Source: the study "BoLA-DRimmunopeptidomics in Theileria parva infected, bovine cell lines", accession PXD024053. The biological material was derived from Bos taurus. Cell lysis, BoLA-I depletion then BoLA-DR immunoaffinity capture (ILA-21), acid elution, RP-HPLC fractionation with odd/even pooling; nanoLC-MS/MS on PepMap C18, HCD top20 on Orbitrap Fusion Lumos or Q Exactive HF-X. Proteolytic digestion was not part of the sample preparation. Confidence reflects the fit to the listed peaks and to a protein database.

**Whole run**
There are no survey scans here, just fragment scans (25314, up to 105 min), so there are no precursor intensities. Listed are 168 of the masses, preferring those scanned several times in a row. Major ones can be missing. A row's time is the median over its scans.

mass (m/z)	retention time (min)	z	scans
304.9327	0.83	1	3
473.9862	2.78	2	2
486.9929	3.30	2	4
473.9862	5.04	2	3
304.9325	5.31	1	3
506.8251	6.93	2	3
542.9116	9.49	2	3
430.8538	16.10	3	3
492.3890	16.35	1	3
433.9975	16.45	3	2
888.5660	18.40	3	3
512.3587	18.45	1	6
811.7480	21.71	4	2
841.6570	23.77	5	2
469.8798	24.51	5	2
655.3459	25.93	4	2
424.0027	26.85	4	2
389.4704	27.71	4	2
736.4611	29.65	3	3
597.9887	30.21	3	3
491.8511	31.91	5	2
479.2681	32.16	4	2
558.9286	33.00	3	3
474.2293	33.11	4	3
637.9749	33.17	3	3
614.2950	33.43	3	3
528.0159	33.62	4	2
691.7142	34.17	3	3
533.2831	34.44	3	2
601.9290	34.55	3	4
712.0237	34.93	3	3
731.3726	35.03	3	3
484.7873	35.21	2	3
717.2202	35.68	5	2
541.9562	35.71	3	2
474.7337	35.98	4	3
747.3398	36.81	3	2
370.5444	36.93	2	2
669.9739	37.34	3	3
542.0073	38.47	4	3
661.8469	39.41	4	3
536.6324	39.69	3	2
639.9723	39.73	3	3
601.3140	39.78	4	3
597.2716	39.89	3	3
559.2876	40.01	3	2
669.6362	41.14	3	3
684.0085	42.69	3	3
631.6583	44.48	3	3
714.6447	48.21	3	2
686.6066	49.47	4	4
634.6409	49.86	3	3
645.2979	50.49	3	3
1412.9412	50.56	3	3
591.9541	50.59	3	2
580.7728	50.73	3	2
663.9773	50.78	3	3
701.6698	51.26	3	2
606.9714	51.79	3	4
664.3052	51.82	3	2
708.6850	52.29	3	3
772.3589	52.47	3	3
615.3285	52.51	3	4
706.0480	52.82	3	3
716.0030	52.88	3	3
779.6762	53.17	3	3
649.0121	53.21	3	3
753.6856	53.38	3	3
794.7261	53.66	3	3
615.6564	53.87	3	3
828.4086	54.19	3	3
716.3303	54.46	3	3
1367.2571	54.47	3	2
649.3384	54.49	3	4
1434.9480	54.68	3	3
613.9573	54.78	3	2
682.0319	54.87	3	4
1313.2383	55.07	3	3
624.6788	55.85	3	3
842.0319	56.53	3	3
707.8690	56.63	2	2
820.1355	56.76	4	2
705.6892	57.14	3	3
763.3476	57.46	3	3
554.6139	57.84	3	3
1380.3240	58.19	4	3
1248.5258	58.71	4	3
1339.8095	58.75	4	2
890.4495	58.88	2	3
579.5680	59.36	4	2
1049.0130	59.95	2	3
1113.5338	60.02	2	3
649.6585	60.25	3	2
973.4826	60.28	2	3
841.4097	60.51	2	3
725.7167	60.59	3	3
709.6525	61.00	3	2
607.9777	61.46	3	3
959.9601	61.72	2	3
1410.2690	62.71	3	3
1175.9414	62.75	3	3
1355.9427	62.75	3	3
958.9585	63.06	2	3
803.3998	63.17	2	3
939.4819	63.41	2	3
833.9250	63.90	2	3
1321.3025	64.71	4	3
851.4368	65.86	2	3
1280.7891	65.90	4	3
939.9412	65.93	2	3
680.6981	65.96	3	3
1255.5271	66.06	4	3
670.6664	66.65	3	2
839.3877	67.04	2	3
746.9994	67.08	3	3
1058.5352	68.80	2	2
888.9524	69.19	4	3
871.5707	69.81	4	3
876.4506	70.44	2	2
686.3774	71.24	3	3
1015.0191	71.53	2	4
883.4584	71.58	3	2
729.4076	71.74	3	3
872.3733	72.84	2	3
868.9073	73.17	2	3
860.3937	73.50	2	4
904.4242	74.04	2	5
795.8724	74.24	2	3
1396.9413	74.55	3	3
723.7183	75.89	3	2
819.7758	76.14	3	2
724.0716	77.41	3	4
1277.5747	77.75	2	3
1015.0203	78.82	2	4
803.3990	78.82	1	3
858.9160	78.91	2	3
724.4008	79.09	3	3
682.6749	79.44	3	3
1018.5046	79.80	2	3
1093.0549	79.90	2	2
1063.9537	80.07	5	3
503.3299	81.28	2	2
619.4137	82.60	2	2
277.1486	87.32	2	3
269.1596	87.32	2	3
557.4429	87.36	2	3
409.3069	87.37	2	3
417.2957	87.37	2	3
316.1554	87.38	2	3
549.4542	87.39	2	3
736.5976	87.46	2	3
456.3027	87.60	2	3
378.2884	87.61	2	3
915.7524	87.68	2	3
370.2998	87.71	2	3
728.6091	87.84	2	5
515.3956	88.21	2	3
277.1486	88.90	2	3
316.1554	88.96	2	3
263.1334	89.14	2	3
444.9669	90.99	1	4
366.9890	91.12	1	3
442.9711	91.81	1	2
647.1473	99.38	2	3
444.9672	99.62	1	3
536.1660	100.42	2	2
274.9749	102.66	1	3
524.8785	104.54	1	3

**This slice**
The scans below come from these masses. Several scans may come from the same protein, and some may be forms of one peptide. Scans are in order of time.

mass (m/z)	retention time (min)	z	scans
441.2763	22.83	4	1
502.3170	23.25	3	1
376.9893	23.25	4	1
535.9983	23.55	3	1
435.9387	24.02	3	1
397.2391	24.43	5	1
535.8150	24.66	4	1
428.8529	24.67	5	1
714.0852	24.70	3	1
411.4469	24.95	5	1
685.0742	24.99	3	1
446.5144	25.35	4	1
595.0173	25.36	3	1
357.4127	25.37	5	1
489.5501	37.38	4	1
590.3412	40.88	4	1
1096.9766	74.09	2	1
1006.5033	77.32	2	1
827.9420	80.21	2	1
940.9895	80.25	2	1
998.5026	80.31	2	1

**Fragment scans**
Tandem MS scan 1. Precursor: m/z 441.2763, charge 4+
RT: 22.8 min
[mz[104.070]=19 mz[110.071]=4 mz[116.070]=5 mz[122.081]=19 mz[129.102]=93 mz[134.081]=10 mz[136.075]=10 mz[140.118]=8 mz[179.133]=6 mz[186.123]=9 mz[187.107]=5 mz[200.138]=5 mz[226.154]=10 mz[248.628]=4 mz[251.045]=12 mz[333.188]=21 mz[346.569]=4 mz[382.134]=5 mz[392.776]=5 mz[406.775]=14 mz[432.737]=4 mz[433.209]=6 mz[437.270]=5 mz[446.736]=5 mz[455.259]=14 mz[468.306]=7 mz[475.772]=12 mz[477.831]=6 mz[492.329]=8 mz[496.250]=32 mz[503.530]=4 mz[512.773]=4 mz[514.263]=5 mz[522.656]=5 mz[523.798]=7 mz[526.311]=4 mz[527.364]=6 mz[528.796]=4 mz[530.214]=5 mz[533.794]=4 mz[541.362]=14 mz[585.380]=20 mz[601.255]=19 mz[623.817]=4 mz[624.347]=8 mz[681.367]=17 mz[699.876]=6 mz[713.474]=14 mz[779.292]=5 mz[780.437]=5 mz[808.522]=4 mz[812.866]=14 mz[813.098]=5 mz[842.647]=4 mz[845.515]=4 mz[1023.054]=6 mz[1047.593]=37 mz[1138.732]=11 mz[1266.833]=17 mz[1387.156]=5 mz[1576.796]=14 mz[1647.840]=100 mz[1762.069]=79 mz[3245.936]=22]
Call: AKRTKKVGIVGKYGTR
Match confidence: almost certain, 98%
Fragment ions: 136.08 = imm(Y), 200.14 = b(2), 248.63 = y(4)++, 333.19 = y(3), 406.78 = b(7)++, 475.77 = y(9)++, 496.25 = y(4), 541.36 = b(10)++, 585.38 = b(5), 624.35 = y(5), 681.37 = y(6), 713.47 = b(6), 780.44 = y(7), 1138.73 = b(11), 1266.83 = b(12), 1762.07 = p

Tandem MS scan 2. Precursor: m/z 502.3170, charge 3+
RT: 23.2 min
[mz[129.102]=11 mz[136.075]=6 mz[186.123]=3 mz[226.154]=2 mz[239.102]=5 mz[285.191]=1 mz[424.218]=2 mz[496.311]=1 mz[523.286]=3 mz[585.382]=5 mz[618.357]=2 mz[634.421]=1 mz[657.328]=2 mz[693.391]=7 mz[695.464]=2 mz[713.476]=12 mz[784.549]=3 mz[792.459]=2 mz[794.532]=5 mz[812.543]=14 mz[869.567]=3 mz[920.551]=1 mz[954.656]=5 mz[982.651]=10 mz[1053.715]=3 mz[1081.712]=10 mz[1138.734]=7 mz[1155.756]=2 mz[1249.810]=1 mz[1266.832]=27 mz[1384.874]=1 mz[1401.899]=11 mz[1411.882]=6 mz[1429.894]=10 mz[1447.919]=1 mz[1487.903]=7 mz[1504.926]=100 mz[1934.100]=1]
Relative to scan 1, the neutral mass is about 257.15 Da lighter. The peaks in common include scan 1's b(5), b(6), b(11) and b(12). Moved by the same mass: that scan's y(4) to 239.10 (y(2) here), y(6) to 424.22 (y(4) here), y(7) to 523.29 (y(5) here).
Call: AKRTKKVGIVGKYG
Match confidence: almost certain, 99%
Fragment ions: 136.08 = imm(Y), 186.12 = int GK, 239.10 = y(2), 285.19 = int KVG, 424.22 = y(4), 496.31 = p-H2O+++, 523.29 = y(5), 585.38 = b(5), 693.39 = y(7), 695.46 = b(6)-H2O, 713.48 = b(6), 784.55 = a(7), 792.46 = y(8), 794.53 = b(7)-H2O, 812.54 = b(7), 869.57 = b(8), 920.55 = y(9), 954.66 = a(9), 982.65 = b(9), 1081.71 = b(10), 1138.73 = b(11), 1249.81 = b(12)-NH3, 1266.83 = b(12), 1401.90 = a(13), 1411.88 = b(13)-H2O, 1429.89 = b(13), 1504.93 = p

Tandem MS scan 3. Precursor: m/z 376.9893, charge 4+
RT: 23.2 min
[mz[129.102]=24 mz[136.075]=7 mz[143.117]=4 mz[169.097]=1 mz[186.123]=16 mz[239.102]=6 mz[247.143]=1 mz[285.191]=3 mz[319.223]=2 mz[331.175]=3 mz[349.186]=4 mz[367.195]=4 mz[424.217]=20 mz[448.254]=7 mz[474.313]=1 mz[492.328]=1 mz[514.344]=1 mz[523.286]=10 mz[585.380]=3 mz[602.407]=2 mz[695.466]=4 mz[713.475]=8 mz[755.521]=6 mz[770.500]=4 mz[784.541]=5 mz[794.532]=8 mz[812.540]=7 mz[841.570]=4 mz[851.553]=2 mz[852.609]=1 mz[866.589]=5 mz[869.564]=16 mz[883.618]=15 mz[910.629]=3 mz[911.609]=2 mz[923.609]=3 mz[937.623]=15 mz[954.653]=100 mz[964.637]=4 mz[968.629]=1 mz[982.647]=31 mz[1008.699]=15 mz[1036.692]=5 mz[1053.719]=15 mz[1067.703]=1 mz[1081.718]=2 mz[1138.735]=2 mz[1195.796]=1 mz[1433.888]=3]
Same neutral mass as scan 2, in a different charge state and at about the same time. The peaks in common include scan 2's b(7), b(8), b(9), b(10), b(11), y(2), y(4) and y(5).
Call: AKRTKKVGIVGKYG
Match confidence: almost certain, 99%
Fragment ions: 136.08 = imm(Y), 239.10 = y(2), 285.19 = int KVG, 349.19 = y(3)-H2O, 367.20 = y(3), 424.22 = y(4), 448.25 = int VGKY, 514.34 = int KRTK, 523.29 = y(5), 585.38 = b(5), 695.47 = b(6)-H2O, 713.48 = b(6), 794.53 = b(7)-H2O, 812.54 = b(7), 841.57 = a(8), 851.55 = b(8)-H2O, 869.56 = b(8), 954.65 = a(9), 964.64 = b(9)-H2O, 982.65 = b(9), 1053.72 = a(10), 1081.72 = b(10), 1138.74 = b(11), 1433.89 = y(13)

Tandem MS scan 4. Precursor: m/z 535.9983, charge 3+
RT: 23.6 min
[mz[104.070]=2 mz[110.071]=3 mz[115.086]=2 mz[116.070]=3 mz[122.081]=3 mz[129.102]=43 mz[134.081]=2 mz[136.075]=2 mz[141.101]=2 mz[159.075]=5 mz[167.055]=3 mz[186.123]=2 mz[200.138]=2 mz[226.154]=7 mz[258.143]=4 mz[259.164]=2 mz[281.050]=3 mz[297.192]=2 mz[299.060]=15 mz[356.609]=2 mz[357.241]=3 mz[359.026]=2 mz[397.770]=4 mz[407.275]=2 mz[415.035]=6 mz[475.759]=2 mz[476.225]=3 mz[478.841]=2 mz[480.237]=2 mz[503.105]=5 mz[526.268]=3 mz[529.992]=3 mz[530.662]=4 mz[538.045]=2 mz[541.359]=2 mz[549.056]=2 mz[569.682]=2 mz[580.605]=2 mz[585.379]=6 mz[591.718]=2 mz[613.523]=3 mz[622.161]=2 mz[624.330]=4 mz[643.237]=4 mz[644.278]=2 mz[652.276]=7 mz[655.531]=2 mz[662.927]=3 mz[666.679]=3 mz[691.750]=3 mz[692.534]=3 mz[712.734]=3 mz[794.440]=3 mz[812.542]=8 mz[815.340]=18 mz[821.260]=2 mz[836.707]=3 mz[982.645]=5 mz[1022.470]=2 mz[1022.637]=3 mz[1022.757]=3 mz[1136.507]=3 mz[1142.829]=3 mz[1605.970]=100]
Relative to scan 2, the neutral mass is about 101.04 Da heavier. The peaks in common include that scan's b(5), b(7) and b(9). Shifted by that mass: that scan's y(5) to 624.33 (y(6) here), y(7) to 794.44 (y(8) here).
Call: AKRTKKVGIVGKYGT
Match confidence: highly likely, 90%
Fragment ions: 136.08 = imm(Y), 159.08 = y(2)-H2O, 200.14 = b(2), 357.24 = b(6)++, 397.77 = b(7)-H2O++, 529.99 = p-H2O+++, 541.36 = b(10)++, 585.38 = b(5), 624.33 = y(6), 794.44 = y(8), 812.54 = b(7), 982.65 = b(9), 1605.97 = p

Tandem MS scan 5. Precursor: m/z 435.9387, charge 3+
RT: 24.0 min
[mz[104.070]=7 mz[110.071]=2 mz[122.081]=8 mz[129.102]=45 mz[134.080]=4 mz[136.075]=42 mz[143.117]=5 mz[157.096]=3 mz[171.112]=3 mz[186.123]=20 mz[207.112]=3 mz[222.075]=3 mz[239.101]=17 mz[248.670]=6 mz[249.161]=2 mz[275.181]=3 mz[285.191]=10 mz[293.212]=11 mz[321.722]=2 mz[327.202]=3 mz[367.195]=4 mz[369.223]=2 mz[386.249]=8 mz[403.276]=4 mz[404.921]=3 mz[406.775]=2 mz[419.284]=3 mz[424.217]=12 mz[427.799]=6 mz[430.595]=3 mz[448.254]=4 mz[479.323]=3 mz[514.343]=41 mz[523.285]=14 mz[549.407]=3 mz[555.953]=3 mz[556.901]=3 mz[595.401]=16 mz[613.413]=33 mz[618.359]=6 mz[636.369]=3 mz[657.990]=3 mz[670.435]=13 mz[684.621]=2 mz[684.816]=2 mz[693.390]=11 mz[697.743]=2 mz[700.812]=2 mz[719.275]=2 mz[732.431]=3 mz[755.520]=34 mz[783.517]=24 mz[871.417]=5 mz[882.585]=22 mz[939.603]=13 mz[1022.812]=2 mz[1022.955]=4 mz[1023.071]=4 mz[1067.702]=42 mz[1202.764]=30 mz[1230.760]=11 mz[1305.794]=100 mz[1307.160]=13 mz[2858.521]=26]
Compared with scan 3, the neutral mass is about 199.13 Da lighter. The peaks in common include scan 3's y(2), y(3), y(4) and y(5). Shifted by that mass: that scan's b(5) to 386.25 (b(3) here), b(6) to 514.34 (b(4) here), b(7) to 613.41 (b(5) here), b(8) to 670.44 (b(6) here), b(9) to 783.52 (b(7) here).
Call: RTKKVGIVGKYG
Match confidence: almost certain, 99%
Fragment ions: 129.10 = int VG-CO, 136.08 = imm(Y), 143.12 = int GI-CO, 157.10 = int VG, 171.11 = int GI, 186.12 = int GK, 239.10 = y(2), 248.67 = b(4)-H2O++, 249.16 = b(4)-NH3++, 285.19 = int KVG, 327.20 = int GIVG, 367.20 = y(3), 369.22 = b(3)-NH3, 386.25 = b(3), 424.22 = y(4), 448.25 = int VGKY, 514.34 = b(4), 523.29 = y(5), 595.40 = b(5)-H2O, 613.41 = b(5), 636.37 = y(6), 670.44 = b(6), 693.39 = y(7), 755.52 = a(7), 783.52 = b(7), 882.59 = b(8), 939.60 = b(9), 1067.70 = b(10), 1202.76 = a(11), 1230.76 = b(11), 1305.79 = p

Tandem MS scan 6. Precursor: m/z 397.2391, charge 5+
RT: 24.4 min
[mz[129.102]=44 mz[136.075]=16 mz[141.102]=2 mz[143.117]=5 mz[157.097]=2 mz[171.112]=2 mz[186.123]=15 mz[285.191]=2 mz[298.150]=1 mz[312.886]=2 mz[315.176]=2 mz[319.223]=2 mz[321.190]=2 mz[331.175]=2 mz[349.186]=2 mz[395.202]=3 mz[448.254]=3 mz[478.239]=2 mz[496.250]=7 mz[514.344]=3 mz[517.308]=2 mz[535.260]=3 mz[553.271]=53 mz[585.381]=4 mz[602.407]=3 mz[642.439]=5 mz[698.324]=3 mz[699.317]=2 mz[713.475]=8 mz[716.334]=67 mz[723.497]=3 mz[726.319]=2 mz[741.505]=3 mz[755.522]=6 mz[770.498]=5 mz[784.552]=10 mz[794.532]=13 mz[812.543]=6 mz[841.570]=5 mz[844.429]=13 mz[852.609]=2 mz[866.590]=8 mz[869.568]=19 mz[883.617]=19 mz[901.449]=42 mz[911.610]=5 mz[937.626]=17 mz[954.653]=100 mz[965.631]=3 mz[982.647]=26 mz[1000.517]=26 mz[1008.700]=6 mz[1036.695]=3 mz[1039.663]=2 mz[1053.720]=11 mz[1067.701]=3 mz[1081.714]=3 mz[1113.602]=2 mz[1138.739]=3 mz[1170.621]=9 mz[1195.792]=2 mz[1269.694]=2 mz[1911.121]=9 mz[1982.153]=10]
Compared with scan 1, the neutral mass is about 220.08 Da heavier. The peaks in common include scan 1's b(5), b(6) and b(11). Shifted by that mass: that scan's y(3) to 553.27 (y(5) here), y(4) to 716.33 (y(6) here), y(5) to 844.43 (y(7) here), y(6) to 901.45 (y(8) here), y(7) to 1000.52 (y(9) here).
Call: AKRTKKVGIVGKYGTRYG
Match confidence: almost certain, 99%
Fragment ions: 129.10 = int VG-CO, 136.08 = imm(Y), 143.12 = int GI-CO, 157.10 = int VG, 171.11 = int GI, 186.12 = int GK, 285.19 = int KVG, 315.18 = int GTR, 349.19 = int GKY, 395.20 = y(3), 448.25 = int VGKY, 478.24 = y(4)-H2O, 496.25 = y(4), 514.34 = int KRTK, 535.26 = y(5)-H2O, 553.27 = y(5), 585.38 = b(5), 698.32 = y(6)-H2O, 713.48 = b(6), 716.33 = y(6), 784.55 = a(7), 794.53 = b(7)-H2O, 812.54 = b(7), 841.57 = a(8), 844.43 = y(7), 869.57 = b(8), 901.45 = y(8), 954.65 = a(9), 965.63 = b(9)-NH3, 982.65 = b(9), 1000.52 = y(9), 1053.72 = a(10), 1081.71 = b(10), 1113.60 = y(10), 1138.74 = b(11), 1170.62 = y(11), 1269.69 = y(12), 1911.12 = y(17), 1982.15 = p

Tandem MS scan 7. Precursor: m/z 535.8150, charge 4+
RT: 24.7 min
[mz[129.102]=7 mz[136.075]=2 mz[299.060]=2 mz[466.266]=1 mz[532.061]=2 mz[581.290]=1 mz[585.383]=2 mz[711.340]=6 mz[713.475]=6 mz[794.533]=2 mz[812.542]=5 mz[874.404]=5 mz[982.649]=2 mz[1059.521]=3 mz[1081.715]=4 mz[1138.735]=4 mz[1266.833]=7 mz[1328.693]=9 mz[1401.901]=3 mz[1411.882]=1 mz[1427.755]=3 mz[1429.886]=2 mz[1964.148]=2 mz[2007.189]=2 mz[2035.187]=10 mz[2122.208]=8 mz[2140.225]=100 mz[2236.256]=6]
Compared with scan 6, this peptide measures about 158.07 Da heavier. The peaks in common include scan 6's b(5), b(6), b(7), b(9), b(10) and b(11). Shifted by that mass: scan 6's y(5) to 711.34 (y(7) here), y(6) to 874.40 (y(8) here), y(8) to 1059.52 (y(10) here), y(11) to 1328.69 (y(13) here), y(12) to 1427.76 (y(14) here).
Call: AKRTKKVGIVGKYGTRYGAS
Match confidence: almost certain, 99%
Fragment ions: 136.08 = imm(Y), 585.38 = b(5), 711.34 = y(7), 713.48 = b(6), 794.53 = b(7)-H2O, 812.54 = b(7), 874.40 = y(8), 982.65 = b(9), 1059.52 = y(10), 1081.72 = b(10), 1138.74 = b(11), 1266.83 = b(12), 1328.69 = y(13), 1401.90 = a(13), 1411.88 = b(13)-H2O, 1427.76 = y(14), 1429.89 = b(13), 1964.15 = b(18), 2007.19 = a(19), 2035.19 = b(19), 2140.23 = p

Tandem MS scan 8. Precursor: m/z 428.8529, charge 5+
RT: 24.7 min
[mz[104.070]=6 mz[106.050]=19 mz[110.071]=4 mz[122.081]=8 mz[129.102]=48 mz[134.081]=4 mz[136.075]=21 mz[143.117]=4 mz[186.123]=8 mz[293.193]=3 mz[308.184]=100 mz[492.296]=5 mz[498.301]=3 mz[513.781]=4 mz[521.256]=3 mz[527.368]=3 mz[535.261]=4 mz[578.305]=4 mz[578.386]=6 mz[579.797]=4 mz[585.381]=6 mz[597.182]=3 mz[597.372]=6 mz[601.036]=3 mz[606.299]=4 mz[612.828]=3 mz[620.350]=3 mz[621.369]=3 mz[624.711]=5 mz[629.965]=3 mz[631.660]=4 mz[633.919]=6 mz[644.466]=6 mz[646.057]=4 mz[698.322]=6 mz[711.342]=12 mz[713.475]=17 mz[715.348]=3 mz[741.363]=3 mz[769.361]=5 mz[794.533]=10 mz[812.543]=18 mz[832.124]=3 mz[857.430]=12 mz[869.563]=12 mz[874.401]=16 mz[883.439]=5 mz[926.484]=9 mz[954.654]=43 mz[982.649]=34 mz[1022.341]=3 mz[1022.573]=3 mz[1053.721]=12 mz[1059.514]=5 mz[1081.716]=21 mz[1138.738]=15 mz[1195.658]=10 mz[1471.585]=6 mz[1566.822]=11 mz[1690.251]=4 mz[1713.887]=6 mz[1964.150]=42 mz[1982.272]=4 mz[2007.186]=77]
Same neutral mass as scan 7, at another charge and at about the same time. Recurring here: that scan's b(7), b(9), b(10), b(11), b(18), y(7), y(8) and y(10).
Call: AKRTKKVGIVGKYGTRYGAS
Match confidence: almost certain, 99%
Fragment ions: 106.05 = y(1), 136.08 = imm(Y), 293.19 = b(5)++, 521.26 = y(10)-H2O++, 535.26 = y(5)-H2O, 579.80 = y(11)++, 585.38 = b(5), 633.92 = b(12)++, 711.34 = y(7), 713.48 = b(6), 794.53 = b(7)-H2O, 812.54 = b(7), 869.56 = b(8), 874.40 = y(8), 954.65 = a(9), 982.65 = b(9), 1053.72 = a(10), 1059.51 = y(10), 1081.72 = b(10), 1138.74 = b(11), 1964.15 = b(18)

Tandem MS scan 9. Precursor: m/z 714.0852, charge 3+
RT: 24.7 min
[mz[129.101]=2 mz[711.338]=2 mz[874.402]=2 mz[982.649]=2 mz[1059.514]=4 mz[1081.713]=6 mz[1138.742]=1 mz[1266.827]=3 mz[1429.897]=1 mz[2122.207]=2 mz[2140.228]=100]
The same neutral mass as scan 7, in a different charge state and at about the same time. The peaks in common include that scan's b(9), b(10), b(11), b(12), b(13), y(7), y(8) and y(10).
Call: AKRTKKVGIVGKYGTRYGAS
Match confidence: highly likely, 90%
Fragment ions: 711.34 = y(7), 874.40 = y(8), 982.65 = b(9), 1059.51 = y(10), 1081.71 = b(10), 1138.74 = b(11), 1266.83 = b(12), 1429.90 = b(13), 2140.23 = p

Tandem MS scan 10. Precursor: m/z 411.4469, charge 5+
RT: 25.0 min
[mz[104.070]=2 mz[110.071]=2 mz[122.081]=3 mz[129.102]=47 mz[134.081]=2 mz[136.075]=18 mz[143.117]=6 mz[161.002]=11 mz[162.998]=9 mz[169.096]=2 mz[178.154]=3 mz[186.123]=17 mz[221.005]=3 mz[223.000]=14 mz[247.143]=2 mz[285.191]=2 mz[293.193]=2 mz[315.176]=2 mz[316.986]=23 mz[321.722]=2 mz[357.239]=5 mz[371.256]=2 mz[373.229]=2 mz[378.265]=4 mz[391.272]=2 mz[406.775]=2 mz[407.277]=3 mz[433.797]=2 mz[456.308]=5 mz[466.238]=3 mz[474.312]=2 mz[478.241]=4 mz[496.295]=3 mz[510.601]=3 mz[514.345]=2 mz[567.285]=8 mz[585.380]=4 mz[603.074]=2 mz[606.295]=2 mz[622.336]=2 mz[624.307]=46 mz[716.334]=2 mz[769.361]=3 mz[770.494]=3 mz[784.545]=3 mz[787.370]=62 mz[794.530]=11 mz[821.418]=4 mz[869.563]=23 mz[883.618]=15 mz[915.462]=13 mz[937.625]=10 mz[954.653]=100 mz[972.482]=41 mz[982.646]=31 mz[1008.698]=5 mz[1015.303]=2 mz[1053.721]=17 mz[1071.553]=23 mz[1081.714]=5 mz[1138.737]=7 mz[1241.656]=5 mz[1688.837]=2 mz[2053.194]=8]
Relative to scan 6, this peptide measures about 71.04 Da heavier. Shared peaks include scan 6's b(5), b(8), b(9), b(10) and b(11). Moved by the same mass: that scan's y(3) to 466.24 (y(4) here), y(4) to 567.29 (y(5) here), y(5) to 624.31 (y(6) here), y(6) to 787.37 (y(7) here), y(7) to 915.46 (y(8) here).
Call: AKRTKKVGIVGKYGTRYGA
Match confidence: almost certain, 98%
Fragment ions: 136.08 = imm(Y), 186.12 = int GK, 285.19 = int KVG, 293.19 = b(5)++, 315.18 = int GTR, 357.24 = b(6)++, 406.78 = b(7)++, 466.24 = y(4), 478.24 = int YGTR, 514.35 = int KRTK, 567.29 = y(5), 585.38 = b(5), 606.30 = y(6)-H2O, 624.31 = y(6), 769.36 = y(7)-H2O, 787.37 = y(7), 794.53 = b(7)-H2O, 869.56 = b(8), 915.46 = y(8), 954.65 = a(9), 972.48 = y(9), 982.65 = b(9), 1053.72 = a(10), 1071.55 = y(10), 1081.71 = b(10), 1138.74 = b(11), 1241.66 = y(12), 2053.19 = p

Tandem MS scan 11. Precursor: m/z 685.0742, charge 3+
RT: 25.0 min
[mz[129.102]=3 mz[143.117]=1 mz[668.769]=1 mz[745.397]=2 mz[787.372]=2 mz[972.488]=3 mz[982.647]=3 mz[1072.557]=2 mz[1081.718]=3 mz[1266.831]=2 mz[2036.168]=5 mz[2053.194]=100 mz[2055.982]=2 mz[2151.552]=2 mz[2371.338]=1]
The same neutral mass as scan 10, at another charge and at about the same time. Shared peaks include scan 10's b(9), b(10), y(7) and y(9).
Call: AKRTKKVGIVGKYGTRYGA
Match confidence: about even, 60%
Fragment ions: 787.37 = y(7), 972.49 = y(9), 982.65 = b(9), 1081.72 = b(10), 1266.83 = b(12), 2053.19 = p

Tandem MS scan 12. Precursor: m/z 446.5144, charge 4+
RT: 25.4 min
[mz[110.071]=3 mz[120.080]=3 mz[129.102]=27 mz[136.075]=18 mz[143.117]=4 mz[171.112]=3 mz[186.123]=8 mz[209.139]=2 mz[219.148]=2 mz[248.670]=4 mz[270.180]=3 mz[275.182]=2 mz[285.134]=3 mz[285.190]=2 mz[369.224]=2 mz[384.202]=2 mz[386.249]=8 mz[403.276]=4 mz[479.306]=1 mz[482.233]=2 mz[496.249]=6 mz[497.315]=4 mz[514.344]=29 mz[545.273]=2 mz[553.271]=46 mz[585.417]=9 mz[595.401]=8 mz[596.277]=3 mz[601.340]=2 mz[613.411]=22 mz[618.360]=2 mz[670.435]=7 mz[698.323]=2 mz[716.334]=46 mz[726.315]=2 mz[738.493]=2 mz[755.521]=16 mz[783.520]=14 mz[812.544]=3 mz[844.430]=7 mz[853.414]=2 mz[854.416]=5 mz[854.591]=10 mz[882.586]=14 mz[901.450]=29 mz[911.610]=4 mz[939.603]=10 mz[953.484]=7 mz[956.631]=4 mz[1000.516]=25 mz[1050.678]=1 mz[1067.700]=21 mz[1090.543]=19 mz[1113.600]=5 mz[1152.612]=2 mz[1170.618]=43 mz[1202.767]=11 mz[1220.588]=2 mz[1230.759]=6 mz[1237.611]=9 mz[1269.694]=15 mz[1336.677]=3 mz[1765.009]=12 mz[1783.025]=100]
Compared with scan 6, the neutral mass is about 199.13 Da lighter. The peaks in common include that scan's y(5), y(6), y(7), y(8), y(9), y(10), y(11) and y(12). Moved by the same mass: that scan's b(5) to 386.25 (b(3) here), b(6) to 514.34 (b(4) here), b(7) to 613.41 (b(5) here), b(8) to 670.44 (b(6) here), b(9) to 783.52 (b(7) here).
Call: RTKKVGIVGKYGTRYG
Match confidence: almost certain, 99%
Fragment ions: 136.08 = imm(Y), 143.12 = int GI-CO, 171.11 = int GI, 186.12 = int GK, 248.67 = b(4)-H2O++, 270.18 = int VGI, 285.19 = int KVG, 369.22 = b(3)-NH3, 386.25 = b(3), 496.25 = y(4), 497.32 = b(4)-NH3, 514.34 = b(4), 553.27 = y(5), 585.42 = a(5), 595.40 = b(5)-H2O, 613.41 = b(5), 670.44 = b(6), 698.32 = y(6)-H2O, 716.33 = y(6), 755.52 = a(7), 783.52 = b(7), 844.43 = y(7), 854.59 = a(8), 882.59 = b(8), 901.45 = y(8), 911.61 = a(9), 939.60 = b(9), 1000.52 = y(9), 1050.68 = b(10)-NH3, 1067.70 = b(10), 1113.60 = y(10), 1152.61 = y(11)-H2O, 1170.62 = y(11), 1202.77 = a(11), 1230.76 = b(11), 1269.69 = y(12), 1783.03 = p

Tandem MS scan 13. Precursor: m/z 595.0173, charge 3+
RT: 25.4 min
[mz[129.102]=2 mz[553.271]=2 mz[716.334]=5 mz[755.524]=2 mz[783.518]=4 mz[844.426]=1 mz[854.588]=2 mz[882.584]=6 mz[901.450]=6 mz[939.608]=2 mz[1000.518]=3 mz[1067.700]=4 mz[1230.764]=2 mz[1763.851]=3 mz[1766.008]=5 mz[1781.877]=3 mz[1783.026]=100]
Same neutral mass as scan 12, in a different charge state and at about the same time. Recurring here: that scan's b(9), b(10), b(11), y(5), y(6), y(7), y(8) and y(9).
Call: RTKKVGIVGKYGTRYG
Match confidence: highly likely, 90%
Fragment ions: 553.27 = y(5), 716.33 = y(6), 755.52 = a(7), 783.52 = b(7), 844.43 = y(7), 854.59 = a(8), 882.58 = b(8), 901.45 = y(8), 939.61 = b(9), 1000.52 = y(9), 1067.70 = b(10), 1230.76 = b(11), 1783.03 = p

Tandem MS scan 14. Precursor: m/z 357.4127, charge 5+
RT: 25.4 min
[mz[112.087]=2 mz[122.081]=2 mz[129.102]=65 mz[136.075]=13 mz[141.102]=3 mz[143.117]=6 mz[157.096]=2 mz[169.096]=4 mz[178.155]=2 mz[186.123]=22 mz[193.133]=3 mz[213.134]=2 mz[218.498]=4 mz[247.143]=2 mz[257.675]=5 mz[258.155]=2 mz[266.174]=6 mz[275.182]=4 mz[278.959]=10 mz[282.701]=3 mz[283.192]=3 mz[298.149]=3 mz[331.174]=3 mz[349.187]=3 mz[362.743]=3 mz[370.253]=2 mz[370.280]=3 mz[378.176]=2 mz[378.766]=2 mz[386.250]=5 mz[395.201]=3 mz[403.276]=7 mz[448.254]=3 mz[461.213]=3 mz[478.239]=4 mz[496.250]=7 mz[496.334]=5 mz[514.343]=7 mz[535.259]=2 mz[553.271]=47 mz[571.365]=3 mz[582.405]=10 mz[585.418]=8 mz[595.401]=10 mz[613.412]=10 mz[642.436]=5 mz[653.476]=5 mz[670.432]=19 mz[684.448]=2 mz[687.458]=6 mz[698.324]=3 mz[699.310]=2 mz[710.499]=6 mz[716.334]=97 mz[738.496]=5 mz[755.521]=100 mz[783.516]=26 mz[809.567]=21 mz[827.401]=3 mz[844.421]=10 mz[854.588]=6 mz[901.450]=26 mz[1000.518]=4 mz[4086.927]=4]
The same neutral mass as scan 12, in a different charge state and at about the same time. Shared peaks include that scan's b(6), b(7), y(4), y(5), y(6), y(7), y(8) and y(9).
Call: RTKKVGIVGKYGTRYG
Match confidence: almost certain, 99%
Fragment ions: 112.09 = imm(R-NH3), 129.10 = int VG-CO, 136.08 = imm(Y), 157.10 = int VG, 186.12 = int GK, 257.68 = b(4)++, 258.16 = b(2), 349.19 = int GKY, 378.18 = y(3)-NH3, 386.25 = b(3), 395.20 = y(3), 448.25 = int VGKY, 478.24 = y(4)-H2O, 496.25 = y(4), 496.33 = b(4)-H2O, 514.34 = b(4), 535.26 = y(5)-H2O, 553.27 = y(5), 585.42 = a(5), 595.40 = b(5)-H2O, 613.41 = b(5), 642.44 = a(6), 670.43 = b(6), 698.32 = y(6)-H2O, 699.31 = y(6)-NH3, 716.33 = y(6), 755.52 = a(7), 783.52 = b(7), 827.40 = y(7)-NH3, 844.42 = y(7), 901.45 = y(8), 1000.52 = y(9)

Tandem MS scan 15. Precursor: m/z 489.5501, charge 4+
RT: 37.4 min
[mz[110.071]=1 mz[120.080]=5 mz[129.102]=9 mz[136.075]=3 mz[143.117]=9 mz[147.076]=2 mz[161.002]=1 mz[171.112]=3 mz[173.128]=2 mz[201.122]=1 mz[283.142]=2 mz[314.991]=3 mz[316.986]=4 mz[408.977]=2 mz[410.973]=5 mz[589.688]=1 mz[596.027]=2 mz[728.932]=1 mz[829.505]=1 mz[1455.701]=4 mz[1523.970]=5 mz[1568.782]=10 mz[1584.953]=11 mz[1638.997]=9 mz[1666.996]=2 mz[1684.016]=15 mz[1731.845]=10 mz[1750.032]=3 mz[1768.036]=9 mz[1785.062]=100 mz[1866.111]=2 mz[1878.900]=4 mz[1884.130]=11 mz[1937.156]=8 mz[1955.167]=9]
Call: AVTVKSAIRRLKELKDQ
Match confidence: highly likely, 90%
Fragment ions: 143.12 = a(2), 147.08 = y(1), 171.11 = b(2), 173.13 = int VT-CO, 201.12 = int VT, 728.93 = y(12)++, 1584.95 = y(13), 1667.00 = y(14)-NH3, 1684.02 = y(14), 1768.04 = y(15)-NH3, 1785.06 = y(15), 1866.11 = y(16)-H2O, 1884.13 = y(16), 1955.17 = p

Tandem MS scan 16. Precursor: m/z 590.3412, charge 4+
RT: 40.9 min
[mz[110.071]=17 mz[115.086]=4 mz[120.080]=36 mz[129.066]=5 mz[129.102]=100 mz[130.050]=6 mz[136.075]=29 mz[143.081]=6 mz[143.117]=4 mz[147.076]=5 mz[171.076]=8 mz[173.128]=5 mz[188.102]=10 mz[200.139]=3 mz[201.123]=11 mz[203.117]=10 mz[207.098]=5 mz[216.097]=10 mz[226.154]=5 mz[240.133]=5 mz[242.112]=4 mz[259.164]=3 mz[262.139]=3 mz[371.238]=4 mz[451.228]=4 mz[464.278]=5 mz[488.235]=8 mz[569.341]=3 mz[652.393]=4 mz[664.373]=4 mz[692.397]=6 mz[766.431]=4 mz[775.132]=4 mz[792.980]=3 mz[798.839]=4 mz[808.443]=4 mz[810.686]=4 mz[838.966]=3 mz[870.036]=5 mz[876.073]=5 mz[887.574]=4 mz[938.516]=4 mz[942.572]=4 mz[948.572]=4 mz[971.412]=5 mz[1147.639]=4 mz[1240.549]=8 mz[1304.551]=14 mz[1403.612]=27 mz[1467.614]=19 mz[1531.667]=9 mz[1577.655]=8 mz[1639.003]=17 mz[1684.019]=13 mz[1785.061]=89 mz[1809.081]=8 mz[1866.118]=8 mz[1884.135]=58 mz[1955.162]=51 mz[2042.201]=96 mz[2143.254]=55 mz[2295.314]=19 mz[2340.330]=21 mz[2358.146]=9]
Compared with scan 15, the neutral mass is about 403.16 Da heavier. Recurring here: that scan's y(1), y(14), y(15) and y(16).
Call: NTTSAVTVKSAIRRLKELKDQ
Match confidence: highly likely, 90%
Fragment ions: 129.07 = y(1)-H2O, 130.05 = y(1)-NH3, 147.08 = y(1), 173.13 = int VT-CO, 188.10 = a(2), 201.12 = int VT, 216.10 = b(2), 652.39 = y(17)+++, 792.98 = y(13)++, 942.57 = y(16)++, 1684.02 = y(14), 1785.06 = y(15), 1866.12 = y(16)-H2O, 1884.14 = y(16), 1955.16 = y(17), 2042.20 = y(18), 2143.25 = y(19)

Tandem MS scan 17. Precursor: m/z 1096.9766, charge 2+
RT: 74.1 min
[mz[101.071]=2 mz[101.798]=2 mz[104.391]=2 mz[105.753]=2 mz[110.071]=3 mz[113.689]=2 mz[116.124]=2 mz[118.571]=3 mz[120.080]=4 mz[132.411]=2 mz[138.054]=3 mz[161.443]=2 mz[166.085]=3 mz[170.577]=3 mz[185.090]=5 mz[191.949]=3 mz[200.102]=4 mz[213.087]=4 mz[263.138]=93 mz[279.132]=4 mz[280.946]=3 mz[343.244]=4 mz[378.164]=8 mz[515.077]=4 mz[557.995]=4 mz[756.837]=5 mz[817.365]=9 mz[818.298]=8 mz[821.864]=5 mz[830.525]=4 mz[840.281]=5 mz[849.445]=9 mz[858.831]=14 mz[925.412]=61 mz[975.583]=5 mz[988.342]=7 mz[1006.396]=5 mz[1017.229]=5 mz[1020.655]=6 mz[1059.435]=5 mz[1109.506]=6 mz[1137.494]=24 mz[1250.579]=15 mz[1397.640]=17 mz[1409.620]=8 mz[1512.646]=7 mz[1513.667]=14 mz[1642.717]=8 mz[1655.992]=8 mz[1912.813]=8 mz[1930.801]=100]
Call: AQGSYRFDPDLFDESSDPF
Match confidence: almost certain, 99%
Fragment ions: 101.07 = imm(Q), 120.08 = imm(F), 166.09 = y(1), 185.09 = int DP-CO, 200.10 = b(2), 213.09 = int DP, 263.14 = y(2), 378.16 = y(3), 756.84 = b(13)++, 925.41 = b(8), 1137.49 = b(10), 1250.58 = b(11), 1397.64 = b(12), 1930.80 = b(17)

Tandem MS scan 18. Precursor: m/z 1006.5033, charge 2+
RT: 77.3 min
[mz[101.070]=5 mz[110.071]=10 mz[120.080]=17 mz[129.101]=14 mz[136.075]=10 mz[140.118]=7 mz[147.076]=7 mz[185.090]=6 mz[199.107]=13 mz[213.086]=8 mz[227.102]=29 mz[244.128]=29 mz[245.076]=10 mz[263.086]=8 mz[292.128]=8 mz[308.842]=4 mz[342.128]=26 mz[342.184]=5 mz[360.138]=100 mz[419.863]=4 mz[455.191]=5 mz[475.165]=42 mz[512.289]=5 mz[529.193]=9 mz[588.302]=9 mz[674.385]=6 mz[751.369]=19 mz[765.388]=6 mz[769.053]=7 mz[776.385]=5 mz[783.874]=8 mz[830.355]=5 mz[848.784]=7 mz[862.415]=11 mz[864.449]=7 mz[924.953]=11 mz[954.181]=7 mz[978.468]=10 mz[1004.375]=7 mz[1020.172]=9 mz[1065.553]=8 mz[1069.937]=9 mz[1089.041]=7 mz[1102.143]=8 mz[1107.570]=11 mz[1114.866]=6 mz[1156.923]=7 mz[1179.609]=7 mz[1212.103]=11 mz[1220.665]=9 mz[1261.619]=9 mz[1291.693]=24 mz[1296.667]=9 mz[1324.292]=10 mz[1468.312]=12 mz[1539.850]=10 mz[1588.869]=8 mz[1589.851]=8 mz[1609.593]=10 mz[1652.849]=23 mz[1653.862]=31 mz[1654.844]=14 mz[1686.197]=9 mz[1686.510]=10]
Call: IVDM[Oxidation]LYLKDLAFVDPED
Match confidence: almost certain, 99%
Fragment ions: 120.08 = imm(F), 136.08 = imm(Y), 185.09 = int DP-CO, 199.11 = int PE-CO, 213.09 = int DP, 227.10 = int PE, 244.13 = int KD, 245.08 = y(2)-H2O, 263.09 = y(2), 342.13 = y(3)-H2O, 360.14 = y(3), 475.17 = y(4), 588.30 = b(5), 751.37 = b(6), 864.45 = b(7), 1107.57 = b(9), 1220.67 = b(10), 1261.62 = y(11), 1291.69 = b(11), 1652.85 = b(14), 1653.86 = b(14) M+1

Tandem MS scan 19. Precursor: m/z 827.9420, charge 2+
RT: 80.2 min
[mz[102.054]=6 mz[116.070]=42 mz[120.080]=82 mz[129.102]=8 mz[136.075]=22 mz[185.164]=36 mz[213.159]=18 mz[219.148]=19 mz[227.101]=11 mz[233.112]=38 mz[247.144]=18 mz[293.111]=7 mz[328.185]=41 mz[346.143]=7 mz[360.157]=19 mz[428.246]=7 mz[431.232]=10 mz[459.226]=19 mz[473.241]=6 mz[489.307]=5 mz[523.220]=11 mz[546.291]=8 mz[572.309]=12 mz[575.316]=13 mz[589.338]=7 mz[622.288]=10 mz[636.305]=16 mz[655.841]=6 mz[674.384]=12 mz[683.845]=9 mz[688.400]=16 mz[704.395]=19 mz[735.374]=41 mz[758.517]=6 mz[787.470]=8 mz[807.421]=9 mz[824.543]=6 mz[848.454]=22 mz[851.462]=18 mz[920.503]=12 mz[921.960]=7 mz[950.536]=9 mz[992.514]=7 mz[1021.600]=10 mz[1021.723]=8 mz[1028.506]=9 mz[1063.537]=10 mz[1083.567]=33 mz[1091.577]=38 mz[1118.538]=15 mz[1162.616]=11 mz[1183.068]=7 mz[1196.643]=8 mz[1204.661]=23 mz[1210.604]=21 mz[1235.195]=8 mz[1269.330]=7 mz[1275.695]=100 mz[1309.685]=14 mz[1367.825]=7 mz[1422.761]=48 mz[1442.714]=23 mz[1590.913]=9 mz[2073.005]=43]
Call: IVDMLYLKDLAFVD
Match confidence: almost certain, 99%
Fragment ions: 120.08 = imm(F), 136.08 = imm(Y), 185.16 = a(2), 213.16 = b(2), 219.15 = int FV-CO, 233.11 = y(2), 247.14 = int FV, 328.19 = b(3), 346.14 = int VDM, 360.16 = int DML, 428.25 = int KDLA, 431.23 = a(4), 459.23 = b(4), 523.22 = int DMLY, 546.29 = b(9)++, 572.31 = b(5), 655.84 = y(11)-NH3++, 735.37 = b(6), 807.42 = y(7), 848.45 = b(7), 920.50 = y(8), 1083.57 = y(9), 1091.58 = b(9), 1196.64 = y(10), 1204.66 = b(10), 1275.70 = b(11), 1309.69 = y(11)-H2O, 1422.76 = b(12), 1442.71 = y(12)

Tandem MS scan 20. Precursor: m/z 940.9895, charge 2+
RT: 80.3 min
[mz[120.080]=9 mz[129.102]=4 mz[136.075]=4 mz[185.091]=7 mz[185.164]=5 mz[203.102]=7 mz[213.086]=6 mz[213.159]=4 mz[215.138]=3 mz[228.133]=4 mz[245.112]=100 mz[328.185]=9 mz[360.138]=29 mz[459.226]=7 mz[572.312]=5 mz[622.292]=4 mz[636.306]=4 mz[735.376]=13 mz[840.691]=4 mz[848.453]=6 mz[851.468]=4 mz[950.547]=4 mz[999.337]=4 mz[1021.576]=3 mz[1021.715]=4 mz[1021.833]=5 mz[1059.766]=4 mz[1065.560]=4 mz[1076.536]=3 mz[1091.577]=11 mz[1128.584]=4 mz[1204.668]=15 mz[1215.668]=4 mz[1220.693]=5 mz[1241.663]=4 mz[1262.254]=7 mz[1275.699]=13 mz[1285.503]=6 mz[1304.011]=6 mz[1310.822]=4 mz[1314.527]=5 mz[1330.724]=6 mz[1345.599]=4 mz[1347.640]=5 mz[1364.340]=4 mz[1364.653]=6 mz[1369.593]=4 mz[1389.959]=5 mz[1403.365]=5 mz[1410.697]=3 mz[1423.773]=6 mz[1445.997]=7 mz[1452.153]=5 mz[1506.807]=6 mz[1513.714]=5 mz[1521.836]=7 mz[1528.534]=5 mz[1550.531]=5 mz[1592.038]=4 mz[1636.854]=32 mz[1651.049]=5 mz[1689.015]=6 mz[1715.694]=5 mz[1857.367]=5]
Compared with scan 19, this peptide measures about 226.10 Da heavier. The peaks in common include scan 19's b(3), b(4), b(5), b(6), b(7), b(9), b(10) and b(11).
Call: IVDMLYLKDLAFVDPE
Match confidence: almost certain, 99%
Fragment ions: 120.08 = imm(F), 136.08 = imm(Y), 185.09 = int DP-CO, 185.16 = a(2), 213.09 = int DP, 213.16 = b(2), 245.11 = y(2), 328.19 = b(3), 360.14 = y(3), 459.23 = b(4), 572.31 = b(5), 735.38 = b(6), 848.45 = b(7), 1091.58 = b(9), 1128.58 = y(10)-H2O, 1204.67 = b(10), 1275.70 = b(11), 1521.84 = b(13), 1636.85 = b(14)

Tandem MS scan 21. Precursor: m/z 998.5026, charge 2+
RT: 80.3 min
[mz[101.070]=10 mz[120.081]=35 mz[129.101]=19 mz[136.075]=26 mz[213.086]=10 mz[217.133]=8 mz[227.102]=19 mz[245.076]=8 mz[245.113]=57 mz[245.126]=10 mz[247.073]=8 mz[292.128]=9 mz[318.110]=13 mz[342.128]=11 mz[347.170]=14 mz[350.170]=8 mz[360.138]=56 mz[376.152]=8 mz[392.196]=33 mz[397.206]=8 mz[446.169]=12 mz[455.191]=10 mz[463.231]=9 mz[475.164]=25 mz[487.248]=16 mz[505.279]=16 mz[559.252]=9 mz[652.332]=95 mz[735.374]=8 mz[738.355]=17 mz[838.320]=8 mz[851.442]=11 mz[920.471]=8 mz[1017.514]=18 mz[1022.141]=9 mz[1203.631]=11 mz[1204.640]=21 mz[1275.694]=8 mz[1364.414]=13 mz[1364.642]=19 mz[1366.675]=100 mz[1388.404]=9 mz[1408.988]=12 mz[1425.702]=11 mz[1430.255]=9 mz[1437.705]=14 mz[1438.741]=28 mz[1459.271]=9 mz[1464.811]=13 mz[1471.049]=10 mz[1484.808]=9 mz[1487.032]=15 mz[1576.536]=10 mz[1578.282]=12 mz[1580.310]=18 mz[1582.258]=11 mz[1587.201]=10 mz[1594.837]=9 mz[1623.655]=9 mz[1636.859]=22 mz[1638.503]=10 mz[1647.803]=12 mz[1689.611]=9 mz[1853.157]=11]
Relative to scan 18, this peptide measures about 16.00 Da lighter. The peaks in common include scan 18's y(3) and y(4). Moved by the same mass: that scan's b(6) to 735.37, b(11) to 1275.69, b(14) to 1636.86.
Call: IVDMLYLKDLAFVDPED
Match confidence: highly likely, 90%
Fragment ions: 120.08 = imm(F), 136.08 = imm(Y), 245.08 = y(2)-H2O, 342.13 = y(3)-H2O, 360.14 = y(3), 475.16 = y(4), 735.37 = b(6), 1275.69 = b(11), 1636.86 = b(14)

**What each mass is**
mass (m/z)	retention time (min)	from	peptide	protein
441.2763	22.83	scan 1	AKRTKKVGIVGKYGTR	RPL37A
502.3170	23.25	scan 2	AKRTKKVGIVGKYG	RPL37A
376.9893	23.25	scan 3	AKRTKKVGIVGKYG	RPL37A
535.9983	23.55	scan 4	AKRTKKVGIVGKYGT	RPL37A
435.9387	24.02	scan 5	RTKKVGIVGKYG	RPL37A
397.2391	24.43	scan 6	AKRTKKVGIVGKYGTRYG	RPL37A
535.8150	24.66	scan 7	AKRTKKVGIVGKYGTRYGAS	RPL37A
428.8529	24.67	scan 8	AKRTKKVGIVGKYGTRYGAS	RPL37A
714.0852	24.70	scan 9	AKRTKKVGIVGKYGTRYGAS	RPL37A
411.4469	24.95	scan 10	AKRTKKVGIVGKYGTRYGA	RPL37A
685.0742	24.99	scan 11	AKRTKKVGIVGKYGTRYGA (uncertain)	RPL37A, if the peptide is right
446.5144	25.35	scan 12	RTKKVGIVGKYGTRYG	RPL37A
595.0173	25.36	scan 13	RTKKVGIVGKYGTRYG	RPL37A
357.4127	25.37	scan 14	RTKKVGIVGKYGTRYG	RPL37A
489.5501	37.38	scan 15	AVTVKSAIRRLKELKDQ	RPL37A
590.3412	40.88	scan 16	NTTSAVTVKSAIRRLKELKDQ	RPL37A
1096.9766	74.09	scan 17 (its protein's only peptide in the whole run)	AQGSYRFDPDLFDESSDPF	TACC1 (rests on one peptide)
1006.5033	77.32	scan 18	IVDM[Oxidation]LYLKDLAFVDPED	CNNM3
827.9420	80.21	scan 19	IVDMLYLKDLAFVD	CNNM3
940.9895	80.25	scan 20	IVDMLYLKDLAFVDPE	CNNM3
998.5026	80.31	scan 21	IVDMLYLKDLAFVDPED	CNNM3

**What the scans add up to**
- Scans 1, 2, 3, 4, 5, 6, 7, 8, 9, 10, 12, 13, 14, 15 and 16: 10 peptides of Large ribosomal subunit protein eL43 (RPL37A, Q3MIC0). These scans cover residues 2-21 and 72-92 of its 92 residues. Scan 11 may belong here too.
- Scans 18, 19, 20 and 21: 3 peptides of Metal transporter (CNNM3, F1N293). These scans cover residues 404-420 of its 773 residues.